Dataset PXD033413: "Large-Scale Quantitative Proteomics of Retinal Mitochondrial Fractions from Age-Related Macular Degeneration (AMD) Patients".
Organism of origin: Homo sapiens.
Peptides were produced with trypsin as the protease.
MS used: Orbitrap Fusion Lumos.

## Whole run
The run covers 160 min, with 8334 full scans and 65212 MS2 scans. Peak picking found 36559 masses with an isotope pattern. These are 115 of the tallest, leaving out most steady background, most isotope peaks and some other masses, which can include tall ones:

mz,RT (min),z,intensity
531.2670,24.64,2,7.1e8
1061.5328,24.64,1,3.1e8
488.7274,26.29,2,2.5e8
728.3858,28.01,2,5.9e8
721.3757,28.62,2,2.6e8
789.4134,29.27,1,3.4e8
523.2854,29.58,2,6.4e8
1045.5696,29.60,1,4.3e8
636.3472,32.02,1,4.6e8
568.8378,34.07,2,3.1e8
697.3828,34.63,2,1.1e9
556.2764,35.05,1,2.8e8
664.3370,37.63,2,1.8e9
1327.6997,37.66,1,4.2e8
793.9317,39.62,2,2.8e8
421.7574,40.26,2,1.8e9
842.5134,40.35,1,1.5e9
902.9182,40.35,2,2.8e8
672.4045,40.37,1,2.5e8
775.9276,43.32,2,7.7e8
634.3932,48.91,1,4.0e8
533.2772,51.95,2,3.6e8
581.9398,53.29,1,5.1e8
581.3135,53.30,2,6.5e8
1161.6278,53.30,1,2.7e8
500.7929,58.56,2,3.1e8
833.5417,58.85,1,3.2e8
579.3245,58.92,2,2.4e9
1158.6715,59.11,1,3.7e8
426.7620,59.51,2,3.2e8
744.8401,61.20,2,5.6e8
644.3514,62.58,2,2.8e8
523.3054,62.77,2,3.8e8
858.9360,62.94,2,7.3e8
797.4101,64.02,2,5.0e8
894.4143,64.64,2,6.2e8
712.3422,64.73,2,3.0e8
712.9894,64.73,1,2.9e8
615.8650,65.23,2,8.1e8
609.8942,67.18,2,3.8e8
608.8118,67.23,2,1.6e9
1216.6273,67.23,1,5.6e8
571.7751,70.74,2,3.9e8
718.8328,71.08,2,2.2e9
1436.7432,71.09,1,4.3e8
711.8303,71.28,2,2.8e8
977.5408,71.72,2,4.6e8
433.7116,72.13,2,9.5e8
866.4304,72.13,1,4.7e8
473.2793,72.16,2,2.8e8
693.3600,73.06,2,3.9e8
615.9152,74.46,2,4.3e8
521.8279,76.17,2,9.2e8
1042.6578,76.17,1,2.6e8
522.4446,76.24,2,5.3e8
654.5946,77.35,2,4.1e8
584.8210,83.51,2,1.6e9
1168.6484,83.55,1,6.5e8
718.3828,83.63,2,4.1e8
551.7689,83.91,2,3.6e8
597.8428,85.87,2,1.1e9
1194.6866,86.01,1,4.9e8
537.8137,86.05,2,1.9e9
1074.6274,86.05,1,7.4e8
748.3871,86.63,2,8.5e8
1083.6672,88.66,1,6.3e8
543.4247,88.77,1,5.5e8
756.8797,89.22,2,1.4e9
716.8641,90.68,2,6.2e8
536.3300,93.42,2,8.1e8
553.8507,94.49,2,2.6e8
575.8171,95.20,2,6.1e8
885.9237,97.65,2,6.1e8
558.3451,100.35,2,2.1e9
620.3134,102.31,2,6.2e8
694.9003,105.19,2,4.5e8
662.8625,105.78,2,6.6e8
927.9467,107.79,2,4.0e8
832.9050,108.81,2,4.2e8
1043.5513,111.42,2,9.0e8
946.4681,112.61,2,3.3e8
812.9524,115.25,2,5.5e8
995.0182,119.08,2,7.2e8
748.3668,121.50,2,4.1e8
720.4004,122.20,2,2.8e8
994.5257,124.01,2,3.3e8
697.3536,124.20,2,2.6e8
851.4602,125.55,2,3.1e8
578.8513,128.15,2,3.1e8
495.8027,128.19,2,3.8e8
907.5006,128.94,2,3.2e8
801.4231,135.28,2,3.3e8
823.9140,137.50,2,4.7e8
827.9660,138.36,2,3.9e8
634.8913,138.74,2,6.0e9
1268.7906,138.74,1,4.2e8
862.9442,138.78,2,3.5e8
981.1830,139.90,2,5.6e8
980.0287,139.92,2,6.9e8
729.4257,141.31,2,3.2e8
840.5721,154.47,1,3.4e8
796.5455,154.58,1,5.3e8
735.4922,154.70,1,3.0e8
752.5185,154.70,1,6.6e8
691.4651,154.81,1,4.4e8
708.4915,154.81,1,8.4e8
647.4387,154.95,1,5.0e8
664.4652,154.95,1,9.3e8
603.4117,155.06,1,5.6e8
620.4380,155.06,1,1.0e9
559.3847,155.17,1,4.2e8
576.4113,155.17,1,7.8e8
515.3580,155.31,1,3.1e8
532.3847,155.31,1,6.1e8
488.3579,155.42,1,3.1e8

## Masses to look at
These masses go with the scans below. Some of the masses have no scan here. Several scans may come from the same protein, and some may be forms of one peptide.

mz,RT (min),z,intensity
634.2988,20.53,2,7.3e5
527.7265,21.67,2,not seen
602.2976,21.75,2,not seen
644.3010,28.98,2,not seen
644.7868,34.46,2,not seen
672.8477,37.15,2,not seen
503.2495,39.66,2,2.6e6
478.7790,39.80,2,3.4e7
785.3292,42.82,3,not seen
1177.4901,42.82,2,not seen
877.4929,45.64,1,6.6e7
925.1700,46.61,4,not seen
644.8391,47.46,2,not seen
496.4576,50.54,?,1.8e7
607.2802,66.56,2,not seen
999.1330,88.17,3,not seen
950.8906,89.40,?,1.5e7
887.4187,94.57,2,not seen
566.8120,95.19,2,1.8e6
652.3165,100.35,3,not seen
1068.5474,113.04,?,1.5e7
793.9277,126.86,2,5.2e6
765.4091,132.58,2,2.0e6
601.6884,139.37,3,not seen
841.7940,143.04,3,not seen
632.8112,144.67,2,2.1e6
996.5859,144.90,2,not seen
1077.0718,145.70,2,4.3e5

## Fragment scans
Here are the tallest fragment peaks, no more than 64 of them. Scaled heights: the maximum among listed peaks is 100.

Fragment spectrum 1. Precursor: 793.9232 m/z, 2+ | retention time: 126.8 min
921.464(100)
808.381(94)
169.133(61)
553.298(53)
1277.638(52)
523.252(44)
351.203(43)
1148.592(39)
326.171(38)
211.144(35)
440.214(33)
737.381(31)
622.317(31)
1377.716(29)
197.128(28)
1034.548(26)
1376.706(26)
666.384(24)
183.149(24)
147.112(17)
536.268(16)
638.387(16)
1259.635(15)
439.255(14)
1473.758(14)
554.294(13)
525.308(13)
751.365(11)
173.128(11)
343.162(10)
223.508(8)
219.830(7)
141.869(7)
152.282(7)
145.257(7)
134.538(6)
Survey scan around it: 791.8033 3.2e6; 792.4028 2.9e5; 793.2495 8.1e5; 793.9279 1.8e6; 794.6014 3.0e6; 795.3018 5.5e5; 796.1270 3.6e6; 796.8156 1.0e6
Proposed peptide: IPVENILGEVGDGFK - 0.99
Protein: Complex I assembly factor ACAD9, mitochondrial (ACAD9, Q9H845)
Fragment annotation: 147.112 (y1), 169.133 (int PV-CO), 183.149 (a2), 197.128 (int PV), 211.144 (b2), 326.171 (int PVE), 343.162 (int VEN), 351.203 (y3), 439.255 (b4), 440.214 (int PVEN), 523.252 (y5), 536.268 (b5-NH3), 553.298 (b5), 622.317 (y6), 638.387 (a6), 666.384 (b6), 737.381 (y14^2), 751.365 (y7), 808.381 (y8), 921.464 (y9), 1034.548 (y10), 1148.592 (y11), 1259.635 (y12-H2O), 1277.638 (y12), 1376.706 (y13), 1377.716 (y13 M+1), 1473.758 (y14)

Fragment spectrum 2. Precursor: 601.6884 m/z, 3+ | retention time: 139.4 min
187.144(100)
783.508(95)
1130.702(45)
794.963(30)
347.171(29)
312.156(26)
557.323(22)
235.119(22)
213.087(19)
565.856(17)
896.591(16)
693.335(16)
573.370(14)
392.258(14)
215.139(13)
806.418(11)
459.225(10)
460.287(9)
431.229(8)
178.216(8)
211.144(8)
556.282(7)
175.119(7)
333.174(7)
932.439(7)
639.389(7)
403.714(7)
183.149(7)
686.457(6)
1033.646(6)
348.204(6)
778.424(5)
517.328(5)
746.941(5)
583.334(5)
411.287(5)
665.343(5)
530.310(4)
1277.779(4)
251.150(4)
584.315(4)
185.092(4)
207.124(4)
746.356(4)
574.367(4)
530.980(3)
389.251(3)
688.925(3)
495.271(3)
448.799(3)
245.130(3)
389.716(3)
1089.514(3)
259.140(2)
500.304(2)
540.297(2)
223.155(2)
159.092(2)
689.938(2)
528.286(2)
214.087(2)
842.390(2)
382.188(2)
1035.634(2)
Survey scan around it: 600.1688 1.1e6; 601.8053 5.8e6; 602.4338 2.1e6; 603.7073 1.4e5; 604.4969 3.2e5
Proposed peptide: unidentified

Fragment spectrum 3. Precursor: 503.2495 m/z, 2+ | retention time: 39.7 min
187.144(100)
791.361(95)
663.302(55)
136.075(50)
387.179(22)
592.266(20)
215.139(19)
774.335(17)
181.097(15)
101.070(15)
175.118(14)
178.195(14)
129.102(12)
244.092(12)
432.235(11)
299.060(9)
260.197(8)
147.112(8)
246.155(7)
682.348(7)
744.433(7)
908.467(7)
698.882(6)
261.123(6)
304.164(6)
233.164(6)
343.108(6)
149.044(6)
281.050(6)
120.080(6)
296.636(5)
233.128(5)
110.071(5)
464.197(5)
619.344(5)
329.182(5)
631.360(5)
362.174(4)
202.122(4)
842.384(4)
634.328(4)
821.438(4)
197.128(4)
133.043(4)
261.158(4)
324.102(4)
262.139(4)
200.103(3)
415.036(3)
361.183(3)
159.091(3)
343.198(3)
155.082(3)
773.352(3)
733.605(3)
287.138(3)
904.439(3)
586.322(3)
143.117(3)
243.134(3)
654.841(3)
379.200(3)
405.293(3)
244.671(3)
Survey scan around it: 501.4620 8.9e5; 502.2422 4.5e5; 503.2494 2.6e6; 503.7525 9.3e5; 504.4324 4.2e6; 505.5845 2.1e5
Proposed peptide: TLQAC(cam)WAR - 0.99
Protein: Retinol dehydrogenase 5 (RDH5, Q92781)
Fragment annotation: 101.070 (imm. Q), 133.043 (imm. C(cam)), 159.091 (imm. W), 175.118 (y1), 187.144 (a2), 197.128 (b2-H2O), 200.103 (int QA), 215.139 (b2), 246.155 (y2), 296.636 (y4^2), 343.198 (b3), 432.235 (y3), 592.266 (y4), 663.302 (y5), 774.335 (y6-NH3), 791.361 (y6), 904.439 (y7)

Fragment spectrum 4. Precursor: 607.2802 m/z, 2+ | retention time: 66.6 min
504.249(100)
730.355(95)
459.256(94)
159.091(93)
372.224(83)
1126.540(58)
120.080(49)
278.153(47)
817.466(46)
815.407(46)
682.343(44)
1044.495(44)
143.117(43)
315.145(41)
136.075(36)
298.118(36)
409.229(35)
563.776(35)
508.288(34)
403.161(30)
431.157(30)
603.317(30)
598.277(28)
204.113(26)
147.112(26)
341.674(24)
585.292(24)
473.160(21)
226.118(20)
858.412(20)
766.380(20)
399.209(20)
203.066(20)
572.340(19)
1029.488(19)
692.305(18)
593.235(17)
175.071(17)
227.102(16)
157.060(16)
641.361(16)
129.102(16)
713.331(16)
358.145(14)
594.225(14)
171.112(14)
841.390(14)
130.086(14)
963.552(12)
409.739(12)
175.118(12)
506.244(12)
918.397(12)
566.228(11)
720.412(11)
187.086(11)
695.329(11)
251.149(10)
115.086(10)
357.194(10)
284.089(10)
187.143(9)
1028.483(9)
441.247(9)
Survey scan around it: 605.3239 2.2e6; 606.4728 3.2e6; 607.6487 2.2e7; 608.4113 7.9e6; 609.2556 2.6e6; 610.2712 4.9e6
Proposed peptide: QGDFYVPEMK - 0.99
Protein: Testis-expressed protein 264 (TEX264, Q9Y6I9)
Fragment annotation: 120.080 (imm. F), 129.102 (y1-H2O), 130.086 (y1-NH3), 136.075 (imm. Y), 147.112 (y1), 278.153 (y2), 284.089 (b3-NH3), 358.145 (int PEM), 431.157 (b4-NH3), 504.249 (y4), 593.235 (b5-H2O), 594.225 (b5-NH3), 598.277 (p-H2O^2), 603.317 (y5), 692.305 (b6-H2O), 766.380 (y6), 918.397 (b8-H2O), 1028.483 (y8)

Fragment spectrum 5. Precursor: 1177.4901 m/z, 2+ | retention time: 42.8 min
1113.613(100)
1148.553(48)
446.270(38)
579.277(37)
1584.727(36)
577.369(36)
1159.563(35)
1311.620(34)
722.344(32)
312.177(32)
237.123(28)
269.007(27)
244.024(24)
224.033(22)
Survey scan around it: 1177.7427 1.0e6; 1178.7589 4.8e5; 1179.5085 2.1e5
Proposed peptide: TYSEC(cam)EDGTYSPEISWHHR - 0.90
Protein: Phosphatidylserine synthase 1 (PTDSS1, P48651)
Fragment annotation: 237.123 (a2), 312.177 (y2), 722.344 (y5), 1148.553 (y9), 1311.620 (y10), 1584.727 (y13)

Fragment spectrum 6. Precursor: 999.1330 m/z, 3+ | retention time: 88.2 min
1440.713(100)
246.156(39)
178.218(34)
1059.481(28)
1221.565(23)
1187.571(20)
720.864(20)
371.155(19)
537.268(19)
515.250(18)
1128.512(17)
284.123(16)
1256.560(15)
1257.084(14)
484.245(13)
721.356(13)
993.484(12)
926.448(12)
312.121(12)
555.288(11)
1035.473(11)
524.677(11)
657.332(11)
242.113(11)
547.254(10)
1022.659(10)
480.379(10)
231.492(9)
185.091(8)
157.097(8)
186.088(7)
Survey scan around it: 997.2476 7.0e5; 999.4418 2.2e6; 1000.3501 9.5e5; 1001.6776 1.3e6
Proposed peptide: SPGELAWDAAEEAEVPGVKGSEEAAPGDAR - 0.90
Protein: Chloride intracellular channel protein 6 (CLIC6, Q96NY7)
Fragment annotation: 157.097 (a2), 185.091 (b2), 242.113 (b3), 246.156 (y2), 284.123 (int PGE), 371.155 (b4), 484.245 (b5), 515.250 (y5), 537.268 (b6-H2O), 555.288 (b6), 657.332 (y7), 720.864 (y15^2), 926.448 (y19-NH3^2), 1059.481 (y11), 1187.571 (y12), 1256.560 (b12), 1440.713 (y15)

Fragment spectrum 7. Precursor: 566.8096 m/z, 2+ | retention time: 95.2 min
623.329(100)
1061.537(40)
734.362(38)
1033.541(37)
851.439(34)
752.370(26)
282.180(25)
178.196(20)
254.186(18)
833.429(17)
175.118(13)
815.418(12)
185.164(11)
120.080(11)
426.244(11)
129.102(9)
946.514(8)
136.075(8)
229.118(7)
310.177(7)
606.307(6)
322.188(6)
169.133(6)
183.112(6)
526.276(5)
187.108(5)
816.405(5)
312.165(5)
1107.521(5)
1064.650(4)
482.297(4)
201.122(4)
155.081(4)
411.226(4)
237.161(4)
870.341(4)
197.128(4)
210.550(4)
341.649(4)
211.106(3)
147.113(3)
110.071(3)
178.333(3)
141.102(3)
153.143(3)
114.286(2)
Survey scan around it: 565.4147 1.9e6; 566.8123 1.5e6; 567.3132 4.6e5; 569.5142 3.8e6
Proposed peptide: unassigned

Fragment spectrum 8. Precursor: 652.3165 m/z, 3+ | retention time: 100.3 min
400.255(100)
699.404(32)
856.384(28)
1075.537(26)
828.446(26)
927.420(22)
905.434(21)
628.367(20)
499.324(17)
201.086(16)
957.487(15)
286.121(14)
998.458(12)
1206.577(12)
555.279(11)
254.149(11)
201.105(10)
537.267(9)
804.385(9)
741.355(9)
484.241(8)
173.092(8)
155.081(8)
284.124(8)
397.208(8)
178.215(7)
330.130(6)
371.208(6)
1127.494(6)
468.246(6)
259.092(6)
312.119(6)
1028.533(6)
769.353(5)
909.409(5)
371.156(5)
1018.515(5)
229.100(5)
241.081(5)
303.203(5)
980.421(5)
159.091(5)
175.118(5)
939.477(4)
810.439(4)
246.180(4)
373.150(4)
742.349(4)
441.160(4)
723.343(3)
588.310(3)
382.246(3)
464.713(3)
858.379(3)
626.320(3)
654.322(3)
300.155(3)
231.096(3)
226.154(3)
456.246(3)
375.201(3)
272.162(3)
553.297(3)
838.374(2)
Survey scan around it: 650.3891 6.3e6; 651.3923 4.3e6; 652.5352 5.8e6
Compared with scan 6, this peptide measures about 1040.45 Da lighter. Recurring here: that scan's b4, b5 and b6. Moved by the same mass: that scan's y15 to 400.255 (y4 here).
Proposed peptide: SPGELAWDAAEEAEVPGVK - 0.99
Protein: Chloride intracellular channel protein 6 (CLIC6, Q96NY7)
Fragment annotation: 155.081 (int PG), 159.091 (imm. W), 173.092 (int AE-CO), 201.086 (int AE), 231.096 (int EE-CO), 241.081 (int EE-H2O), 246.180 (y2), 254.149 (int VPG), 259.092 (int EE), 284.124 (int PGE), 300.155 (int GEL), 303.203 (y3), 312.119 (int AEE-H2O), 330.130 (int AEE), 371.156 (b4), 371.208 (int LAW), 373.150 (int AWD), 382.246 (y4-H2O), 397.208 (int PGEL), 400.255 (y4), 456.246 (a5), 468.246 (int PGELA), 484.241 (b5), 499.324 (y5), 537.267 (b6-H2O), 555.279 (b6), 628.367 (y6), 654.322 (int PGELAW), 699.404 (y7), 723.343 (b7-H2O), 741.355 (b7), 810.439 (y8-H2O), 828.446 (y8), 838.374 (b8-H2O), 856.384 (b8), 909.409 (b9-H2O), 927.420 (b9), 939.477 (y9-H2O), 957.487 (y9), 998.458 (b10), 1028.533 (y10), 1127.494 (b11)

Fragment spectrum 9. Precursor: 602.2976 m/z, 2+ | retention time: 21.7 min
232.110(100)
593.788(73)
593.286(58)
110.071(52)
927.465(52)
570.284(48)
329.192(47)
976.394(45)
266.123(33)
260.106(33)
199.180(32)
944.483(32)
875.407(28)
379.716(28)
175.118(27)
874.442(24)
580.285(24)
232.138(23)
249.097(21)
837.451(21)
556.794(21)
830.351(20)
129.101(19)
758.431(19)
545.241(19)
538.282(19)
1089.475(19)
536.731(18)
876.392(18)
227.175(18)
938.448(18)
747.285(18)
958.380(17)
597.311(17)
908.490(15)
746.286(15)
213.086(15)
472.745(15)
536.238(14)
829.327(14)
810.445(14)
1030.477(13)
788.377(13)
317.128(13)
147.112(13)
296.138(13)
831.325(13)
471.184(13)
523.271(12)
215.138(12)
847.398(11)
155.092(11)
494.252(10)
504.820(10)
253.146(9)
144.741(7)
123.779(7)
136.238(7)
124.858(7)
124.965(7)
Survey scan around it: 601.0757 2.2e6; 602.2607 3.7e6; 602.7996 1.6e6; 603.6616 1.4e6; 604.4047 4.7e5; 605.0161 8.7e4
Proposed peptide: C(cam)VGETATRPGR - 0.99
Protein: Prolyl 3-hydroxylase 3 (P3H3, Q8IVL6)
Fragment annotation: 175.118 (y1), 232.110 (a2), 232.138 (y2), 260.106 (b2), 317.128 (b3), 329.192 (y3), 379.716 (y7^2), 472.745 (y9^2), 593.286 (p-H2O^2), 593.788 (p-NH3^2), 758.431 (y7), 875.407 (b8), 927.465 (y9-NH3), 944.483 (y9)

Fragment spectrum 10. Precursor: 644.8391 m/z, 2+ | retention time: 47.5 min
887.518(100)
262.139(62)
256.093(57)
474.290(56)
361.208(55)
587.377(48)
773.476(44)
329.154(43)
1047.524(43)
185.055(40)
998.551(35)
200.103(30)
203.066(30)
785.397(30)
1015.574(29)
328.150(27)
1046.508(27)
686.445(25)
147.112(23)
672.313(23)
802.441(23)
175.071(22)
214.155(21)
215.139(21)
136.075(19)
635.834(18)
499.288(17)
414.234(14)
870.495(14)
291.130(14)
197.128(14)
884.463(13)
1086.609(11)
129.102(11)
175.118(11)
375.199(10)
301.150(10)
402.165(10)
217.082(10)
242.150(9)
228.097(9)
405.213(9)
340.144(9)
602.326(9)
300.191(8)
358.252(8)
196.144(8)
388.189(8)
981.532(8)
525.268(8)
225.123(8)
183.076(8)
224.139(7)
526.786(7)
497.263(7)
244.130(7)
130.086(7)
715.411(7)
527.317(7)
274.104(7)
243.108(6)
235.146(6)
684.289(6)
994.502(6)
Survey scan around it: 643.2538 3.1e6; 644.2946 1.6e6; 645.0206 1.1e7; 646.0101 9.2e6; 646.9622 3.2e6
Proposed peptide: DSAQNSVIIVDK - 0.99
Protein: Transferrin receptor protein 1 (TFRC, P02786)
Fragment annotation: 129.102 (y1-H2O), 130.086 (y1-NH3), 147.112 (y1), 175.071 (a2), 185.055 (b2-H2O), 200.103 (int AQ), 203.066 (b2), 243.108 (int QN), 244.130 (y2-H2O), 256.093 (b3-H2O), 262.139 (y2), 274.104 (b3), 300.191 (int SVI), 301.150 (int NSV), 361.208 (y3), 402.165 (b4), 414.234 (int NSVI), 474.290 (y4), 499.288 (y9-H2O^2), 587.377 (y5), 635.834 (p-H2O^2), 684.289 (b7-H2O), 686.445 (y6), 773.476 (y7), 870.495 (y8-NH3), 887.518 (y8), 998.551 (y9-NH3), 1015.574 (y9), 1086.609 (y10)

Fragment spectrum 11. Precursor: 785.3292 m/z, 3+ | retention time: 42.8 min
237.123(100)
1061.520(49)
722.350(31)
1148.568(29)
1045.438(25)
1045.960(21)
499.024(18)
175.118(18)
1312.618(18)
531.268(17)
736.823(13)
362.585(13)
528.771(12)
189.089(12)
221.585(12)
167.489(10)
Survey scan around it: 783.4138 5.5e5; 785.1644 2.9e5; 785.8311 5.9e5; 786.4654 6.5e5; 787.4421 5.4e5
Proposed peptide: TYSEC(cam)EDGTYSPEISWHHR - 0.90
Protein: Phosphatidylserine synthase 1 (PTDSS1, P48651)
Fragment annotation: 175.118 (y1), 237.123 (a2), 531.268 (y8^2), 722.350 (y5), 1045.438 (y17^2), 1061.520 (y8), 1148.568 (y9)

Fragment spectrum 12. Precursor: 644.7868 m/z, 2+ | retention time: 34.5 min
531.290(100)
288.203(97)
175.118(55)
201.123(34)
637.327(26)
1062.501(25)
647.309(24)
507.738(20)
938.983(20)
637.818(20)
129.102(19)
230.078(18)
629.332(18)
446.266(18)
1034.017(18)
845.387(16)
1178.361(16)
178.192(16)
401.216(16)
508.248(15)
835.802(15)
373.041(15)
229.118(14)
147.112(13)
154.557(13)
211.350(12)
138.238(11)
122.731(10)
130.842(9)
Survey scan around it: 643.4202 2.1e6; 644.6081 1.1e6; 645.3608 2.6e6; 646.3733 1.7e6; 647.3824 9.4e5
Proposed peptide: none found

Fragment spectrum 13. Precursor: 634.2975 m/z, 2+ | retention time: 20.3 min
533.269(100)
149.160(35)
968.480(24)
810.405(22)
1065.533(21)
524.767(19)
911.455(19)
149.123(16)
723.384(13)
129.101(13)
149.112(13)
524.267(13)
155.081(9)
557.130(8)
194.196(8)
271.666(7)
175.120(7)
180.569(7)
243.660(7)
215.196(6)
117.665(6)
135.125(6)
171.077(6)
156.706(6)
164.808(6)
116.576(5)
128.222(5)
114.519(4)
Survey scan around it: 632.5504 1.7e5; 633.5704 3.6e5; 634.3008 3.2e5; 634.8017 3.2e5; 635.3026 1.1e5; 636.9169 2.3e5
Proposed peptide: SDPGTSGEAYKR - 0.99
Protein: Presenilin-associated rhomboid-like protein, mitochondrial (PARL, Q9H300)
Fragment annotation: 155.081 (int PG), 175.120 (y1), 524.267 (y10-H2O^2), 524.767 (y10-NH3^2), 533.269 (y10^2), 723.384 (y6), 810.405 (y7), 911.455 (y8), 968.480 (y9), 1065.533 (y10)

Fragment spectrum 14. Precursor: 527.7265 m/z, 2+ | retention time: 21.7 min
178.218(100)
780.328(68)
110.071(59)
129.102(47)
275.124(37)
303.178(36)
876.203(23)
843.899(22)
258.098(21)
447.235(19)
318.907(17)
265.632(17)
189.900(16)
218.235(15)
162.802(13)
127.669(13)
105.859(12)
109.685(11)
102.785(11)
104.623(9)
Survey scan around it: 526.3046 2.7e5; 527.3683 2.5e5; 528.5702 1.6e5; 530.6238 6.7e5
Proposed peptide: HHSGSMDQR - 0.60
Protein: 1-phosphatidylinositol 4,5-bisphosphate phosphodiesterase delta-1 (PLCD1, P51178), if the peptide is right
Fragment annotation: 110.071 (imm. H), 275.124 (b2), 303.178 (y2), 780.328 (y7)

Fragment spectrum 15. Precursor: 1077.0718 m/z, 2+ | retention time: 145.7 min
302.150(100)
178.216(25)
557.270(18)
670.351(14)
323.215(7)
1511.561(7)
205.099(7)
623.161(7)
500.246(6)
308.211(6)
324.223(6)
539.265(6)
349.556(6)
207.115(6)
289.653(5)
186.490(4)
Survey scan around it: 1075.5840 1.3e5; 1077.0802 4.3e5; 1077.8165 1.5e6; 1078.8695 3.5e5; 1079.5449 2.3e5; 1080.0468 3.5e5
Proposed peptide: EAGLFGLVNNAGVAGIIGPTPW - 0.60
Protein: Retinol dehydrogenase 5 (RDH5, Q92781), if the peptide is right
Fragment annotation: 205.099 (y1), 302.150 (y2), 500.246 (y4), 539.265 (y5-H2O), 557.270 (y5), 670.351 (y6)

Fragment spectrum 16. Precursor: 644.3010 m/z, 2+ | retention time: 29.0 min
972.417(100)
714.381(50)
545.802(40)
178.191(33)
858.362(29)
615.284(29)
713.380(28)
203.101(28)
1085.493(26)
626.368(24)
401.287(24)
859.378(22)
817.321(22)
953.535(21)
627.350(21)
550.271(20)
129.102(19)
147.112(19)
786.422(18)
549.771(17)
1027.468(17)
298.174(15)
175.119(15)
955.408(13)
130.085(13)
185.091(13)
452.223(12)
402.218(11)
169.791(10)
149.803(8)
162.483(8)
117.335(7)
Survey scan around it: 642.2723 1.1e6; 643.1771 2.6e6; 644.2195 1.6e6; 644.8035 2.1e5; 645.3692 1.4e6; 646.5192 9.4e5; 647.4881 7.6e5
Proposed peptide: TTINNEYNYR - 0.99
Protein: Insulin-like growth factor 1 receptor (IGF1R, P08069)
Fragment annotation: 175.119 (y1), 185.091 (b2-H2O), 203.101 (b2), 298.174 (b3-H2O), 452.223 (y3), 615.284 (y4), 858.362 (y6), 972.417 (y7), 1085.493 (y8)

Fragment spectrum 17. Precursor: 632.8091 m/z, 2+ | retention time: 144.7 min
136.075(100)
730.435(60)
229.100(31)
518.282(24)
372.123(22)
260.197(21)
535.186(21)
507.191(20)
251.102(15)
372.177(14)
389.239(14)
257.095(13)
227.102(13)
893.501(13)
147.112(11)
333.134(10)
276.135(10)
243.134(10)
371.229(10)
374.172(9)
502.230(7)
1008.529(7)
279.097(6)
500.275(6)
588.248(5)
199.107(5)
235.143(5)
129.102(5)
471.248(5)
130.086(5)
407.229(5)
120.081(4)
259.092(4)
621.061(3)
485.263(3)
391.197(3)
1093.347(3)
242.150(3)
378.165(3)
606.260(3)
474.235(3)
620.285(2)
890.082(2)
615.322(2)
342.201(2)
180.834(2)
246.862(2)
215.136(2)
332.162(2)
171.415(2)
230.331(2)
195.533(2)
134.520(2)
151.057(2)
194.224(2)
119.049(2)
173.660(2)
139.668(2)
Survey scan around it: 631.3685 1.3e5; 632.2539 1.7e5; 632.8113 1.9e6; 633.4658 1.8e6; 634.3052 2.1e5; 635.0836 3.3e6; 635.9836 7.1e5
Proposed peptide: C(pyrocam)LDYVLEELK - 0.75
Protein: Proline dehydrogenase 1, mitochondrial (PRODH, O43272), if the peptide is right
Fragment annotation: 129.102 (y1-H2O), 130.086 (y1-NH3), 136.075 (imm. Y), 147.112 (y1), 229.100 (a2), 243.134 (int LE), 251.102 (int DY-CO), 257.095 (b2), 259.092 (int EE), 260.197 (y2), 279.097 (int DY), 342.201 (int VLE), 371.229 (y3-H2O), 372.123 (b3), 372.177 (int LEE), 378.165 (int DYV), 389.239 (y3), 471.248 (int VLEE), 485.263 (int LEEL), 500.275 (y4-H2O), 507.191 (a4), 518.282 (y4), 535.186 (b4), 730.435 (y6), 893.501 (y7), 1008.529 (y8)

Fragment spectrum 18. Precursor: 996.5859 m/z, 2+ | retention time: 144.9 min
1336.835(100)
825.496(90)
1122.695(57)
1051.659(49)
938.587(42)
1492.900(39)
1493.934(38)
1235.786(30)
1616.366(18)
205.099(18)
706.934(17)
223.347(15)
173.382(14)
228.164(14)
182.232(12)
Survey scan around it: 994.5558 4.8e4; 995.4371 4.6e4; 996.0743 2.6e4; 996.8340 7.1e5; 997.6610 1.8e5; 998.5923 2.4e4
Proposed peptide: TMGPIGVTLALLPLLQQAR - 0.90
Protein: Retinol dehydrogenase 5 (RDH5, Q92781)
Fragment annotation: 205.099 (a2), 825.496 (y7), 938.587 (y8), 1051.659 (y9), 1122.695 (y10), 1235.786 (y11), 1336.835 (y12), 1492.900 (y14)

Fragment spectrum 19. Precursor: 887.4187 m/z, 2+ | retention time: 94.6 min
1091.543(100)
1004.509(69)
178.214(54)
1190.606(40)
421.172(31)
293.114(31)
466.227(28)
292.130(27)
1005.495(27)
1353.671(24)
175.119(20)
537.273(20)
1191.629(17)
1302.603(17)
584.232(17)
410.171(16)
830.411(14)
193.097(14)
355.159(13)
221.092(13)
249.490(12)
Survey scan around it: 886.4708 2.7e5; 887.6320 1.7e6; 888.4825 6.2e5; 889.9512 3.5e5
Proposed peptide: AGYEYVSPEQLAGFDK - 0.90
Protein: Ethanolaminephosphotransferase 1 (SELENOI, Q9C0D9)
Fragment annotation: 193.097 (int GY-CO), 221.092 (int GY), 292.130 (b3), 293.114 (int YE), 355.159 (int PEQ), 421.172 (b4), 466.227 (y4), 537.273 (y5), 584.232 (b5), 1004.509 (y9), 1091.543 (y10), 1190.606 (y11), 1353.671 (y12)

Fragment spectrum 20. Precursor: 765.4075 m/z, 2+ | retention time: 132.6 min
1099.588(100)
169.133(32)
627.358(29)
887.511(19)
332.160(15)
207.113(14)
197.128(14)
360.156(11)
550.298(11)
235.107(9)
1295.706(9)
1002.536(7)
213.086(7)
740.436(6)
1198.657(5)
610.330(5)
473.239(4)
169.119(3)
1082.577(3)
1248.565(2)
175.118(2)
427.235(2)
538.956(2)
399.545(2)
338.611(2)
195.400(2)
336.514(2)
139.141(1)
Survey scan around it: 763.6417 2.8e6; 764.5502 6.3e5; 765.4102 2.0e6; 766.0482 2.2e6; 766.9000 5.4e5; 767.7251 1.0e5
Proposed peptide: SFPVPDFLPNQLR - 0.99
Protein: Prolyl 3-hydroxylase 3 (P3H3, Q8IVL6)
Fragment annotation: 169.133 (int PV-CO), 175.118 (y1), 197.128 (int PV), 207.113 (a2), 213.086 (int PD), 235.107 (b2), 332.160 (b3), 360.156 (int PDF), 473.239 (int PDFL), 550.298 (y9^2), 610.330 (y5-NH3), 627.358 (y5), 740.436 (y6), 887.511 (y7), 1002.536 (y8), 1099.588 (y9), 1198.657 (y10), 1295.706 (y11)

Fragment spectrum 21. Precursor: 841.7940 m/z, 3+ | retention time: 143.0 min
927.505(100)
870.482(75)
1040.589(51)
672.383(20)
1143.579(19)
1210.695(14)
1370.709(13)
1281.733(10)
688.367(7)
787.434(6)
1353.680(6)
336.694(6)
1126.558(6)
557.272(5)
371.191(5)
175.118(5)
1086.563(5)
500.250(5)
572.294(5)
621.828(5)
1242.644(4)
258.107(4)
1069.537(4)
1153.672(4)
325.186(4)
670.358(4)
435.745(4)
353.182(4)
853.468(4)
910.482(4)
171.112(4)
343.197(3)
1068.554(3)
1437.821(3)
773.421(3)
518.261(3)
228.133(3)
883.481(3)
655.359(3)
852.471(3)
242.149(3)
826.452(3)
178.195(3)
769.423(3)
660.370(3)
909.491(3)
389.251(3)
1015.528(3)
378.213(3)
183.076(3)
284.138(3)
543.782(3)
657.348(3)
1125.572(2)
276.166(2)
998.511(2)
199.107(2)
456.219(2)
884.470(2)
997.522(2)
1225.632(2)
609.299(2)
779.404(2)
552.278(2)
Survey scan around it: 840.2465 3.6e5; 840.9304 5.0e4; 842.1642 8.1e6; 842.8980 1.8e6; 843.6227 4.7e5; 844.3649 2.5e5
Proposed peptide: EAGLFGLVNNAGVAGIIGPTPWLTR - 0.99
Protein: Retinol dehydrogenase 5 (RDH5, Q92781)
Fragment annotation: 171.112 (int GL), 175.118 (y1), 183.076 (b2-H2O), 199.107 (int PT), 228.133 (int AGV), 242.149 (int AGL), 258.107 (b3), 276.166 (y2), 284.138 (int PW), 336.694 (y5^2), 343.197 (a4), 353.182 (b4-H2O), 371.191 (b4), 378.213 (y6-H2O^2), 389.251 (y3), 435.745 (y7^2), 500.250 (b5-H2O), 518.261 (b5), 557.272 (b6-H2O), 655.359 (y5-NH3), 660.370 (a7), 670.358 (b7-H2O), 672.383 (y5), 688.367 (b7), 769.423 (b8-H2O), 787.434 (b8), 852.471 (y7-H2O), 870.482 (y7), 909.491 (y8-H2O), 910.482 (y8-NH3), 927.505 (y8), 1015.528 (b10), 1040.589 (y9), 1068.554 (b11-H2O), 1069.537 (b11-NH3), 1086.563 (b11), 1125.572 (b12-H2O), 1126.558 (b12-NH3), 1143.579 (b12), 1153.672 (y10), 1210.695 (y11), 1225.632 (b13-NH3), 1242.644 (b13), 1281.733 (y12), 1353.680 (b15-NH3), 1370.709 (b15), 1437.821 (y14)

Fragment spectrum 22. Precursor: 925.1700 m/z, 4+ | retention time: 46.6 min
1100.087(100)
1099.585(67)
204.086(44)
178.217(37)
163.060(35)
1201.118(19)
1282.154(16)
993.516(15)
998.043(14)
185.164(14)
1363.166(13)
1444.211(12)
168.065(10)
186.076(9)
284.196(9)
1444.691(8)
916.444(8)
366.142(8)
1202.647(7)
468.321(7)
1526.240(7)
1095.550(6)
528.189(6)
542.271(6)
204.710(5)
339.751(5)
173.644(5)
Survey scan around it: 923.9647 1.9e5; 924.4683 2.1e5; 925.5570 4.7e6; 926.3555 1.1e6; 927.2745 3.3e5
Proposed peptide: none found

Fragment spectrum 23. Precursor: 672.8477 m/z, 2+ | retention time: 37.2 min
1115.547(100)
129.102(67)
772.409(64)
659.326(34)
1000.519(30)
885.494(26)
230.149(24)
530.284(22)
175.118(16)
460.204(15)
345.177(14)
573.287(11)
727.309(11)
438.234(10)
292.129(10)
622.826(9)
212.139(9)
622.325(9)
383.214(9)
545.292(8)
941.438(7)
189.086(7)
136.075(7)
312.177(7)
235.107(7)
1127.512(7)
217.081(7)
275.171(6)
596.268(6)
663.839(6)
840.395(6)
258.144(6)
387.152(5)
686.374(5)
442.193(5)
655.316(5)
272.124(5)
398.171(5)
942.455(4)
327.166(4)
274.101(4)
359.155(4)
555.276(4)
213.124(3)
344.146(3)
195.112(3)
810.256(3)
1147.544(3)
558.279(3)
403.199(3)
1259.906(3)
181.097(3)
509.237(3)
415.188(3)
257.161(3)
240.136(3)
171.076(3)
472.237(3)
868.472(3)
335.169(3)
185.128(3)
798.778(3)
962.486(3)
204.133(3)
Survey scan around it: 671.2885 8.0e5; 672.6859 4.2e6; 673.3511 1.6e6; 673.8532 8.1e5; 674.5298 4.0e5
Proposed peptide: TKDDIIEFAHR - 0.99
Protein: Protein disulfide-isomerase TMX3 (TMX3, Q96JJ7)
Fragment annotation: 175.118 (y1), 212.139 (b2-H2O), 213.124 (b2-NH3), 230.149 (b2), 312.177 (y2), 327.166 (b3-H2O), 344.146 (int DDI), 345.177 (b3), 359.155 (int KDD), 383.214 (y3), 442.193 (b4-H2O), 460.204 (b4), 472.237 (int KDDI), 530.284 (y4), 545.292 (a5), 555.276 (b5-H2O), 558.279 (y9^2), 573.287 (b5), 622.325 (y10^2), 622.826 (y10^2 M+1), 659.326 (y5), 663.839 (p-H2O^2), 686.374 (b6), 772.409 (y6), 868.472 (y7-NH3), 885.494 (y7), 962.486 (b8), 1000.519 (y8), 1115.547 (y9)

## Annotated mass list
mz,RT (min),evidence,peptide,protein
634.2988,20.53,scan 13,SDPGTSGEAYKR,PARL
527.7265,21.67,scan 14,HHSGSMDQR (uncertain),"PLCD1, if the peptide is right"
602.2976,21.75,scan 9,C(cam)VGETATRPGR,P3H3
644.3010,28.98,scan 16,TTINNEYNYR,IGF1R
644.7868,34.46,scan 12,unknown,-
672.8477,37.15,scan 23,TKDDIIEFAHR,TMX3
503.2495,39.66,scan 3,TLQAC(cam)WAR,RDH5
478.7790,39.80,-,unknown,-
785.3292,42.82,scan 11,TYSEC(cam)EDGTYSPEISWHHR,PTDSS1
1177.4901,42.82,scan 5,TYSEC(cam)EDGTYSPEISWHHR,PTDSS1
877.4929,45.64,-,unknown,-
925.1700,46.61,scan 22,unknown,-
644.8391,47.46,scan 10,DSAQNSVIIVDK,TFRC
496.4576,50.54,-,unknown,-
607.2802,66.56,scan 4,QGDFYVPEMK,TEX264
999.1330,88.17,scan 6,SPGELAWDAAEEAEVPGVKGSEEAAPGDAR,CLIC6
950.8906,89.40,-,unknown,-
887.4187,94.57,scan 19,AGYEYVSPEQLAGFDK,SELENOI
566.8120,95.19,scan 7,unknown,-
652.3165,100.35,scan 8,SPGELAWDAAEEAEVPGVK,CLIC6
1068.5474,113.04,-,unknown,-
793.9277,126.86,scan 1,IPVENILGEVGDGFK,ACAD9
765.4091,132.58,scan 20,SFPVPDFLPNQLR,P3H3
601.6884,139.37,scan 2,unknown,-
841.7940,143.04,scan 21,EAGLFGLVNNAGVAGIIGPTPWLTR,RDH5
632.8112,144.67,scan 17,C(pyrocam)LDYVLEELK (uncertain),"PRODH, if the peptide is right"
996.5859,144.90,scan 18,TMGPIGVTLALLPLLQQAR,RDH5
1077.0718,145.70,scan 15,EAGLFGLVNNAGVAGIIGPTPW (uncertain),"RDH5, if the peptide is right"

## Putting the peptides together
- Scans 3, 18 and 21: 3 peptides of Retinol dehydrogenase 5 (RDH5, Q92781). These scans cover residues 102-126, 137-155 and 221-228 of its 318 residues. Scan 15 may belong here too.
- Scans 6 and 8: 2 peptides of Chloride intracellular channel protein 6 (CLIC6, Q96NY7). These scans cover residues 322-351 of its 704 residues.
- Scans 9 and 20: 2 peptides of Prolyl 3-hydroxylase 3 (P3H3, Q8IVL6). These scans cover residues 297-320 of its 736 residues.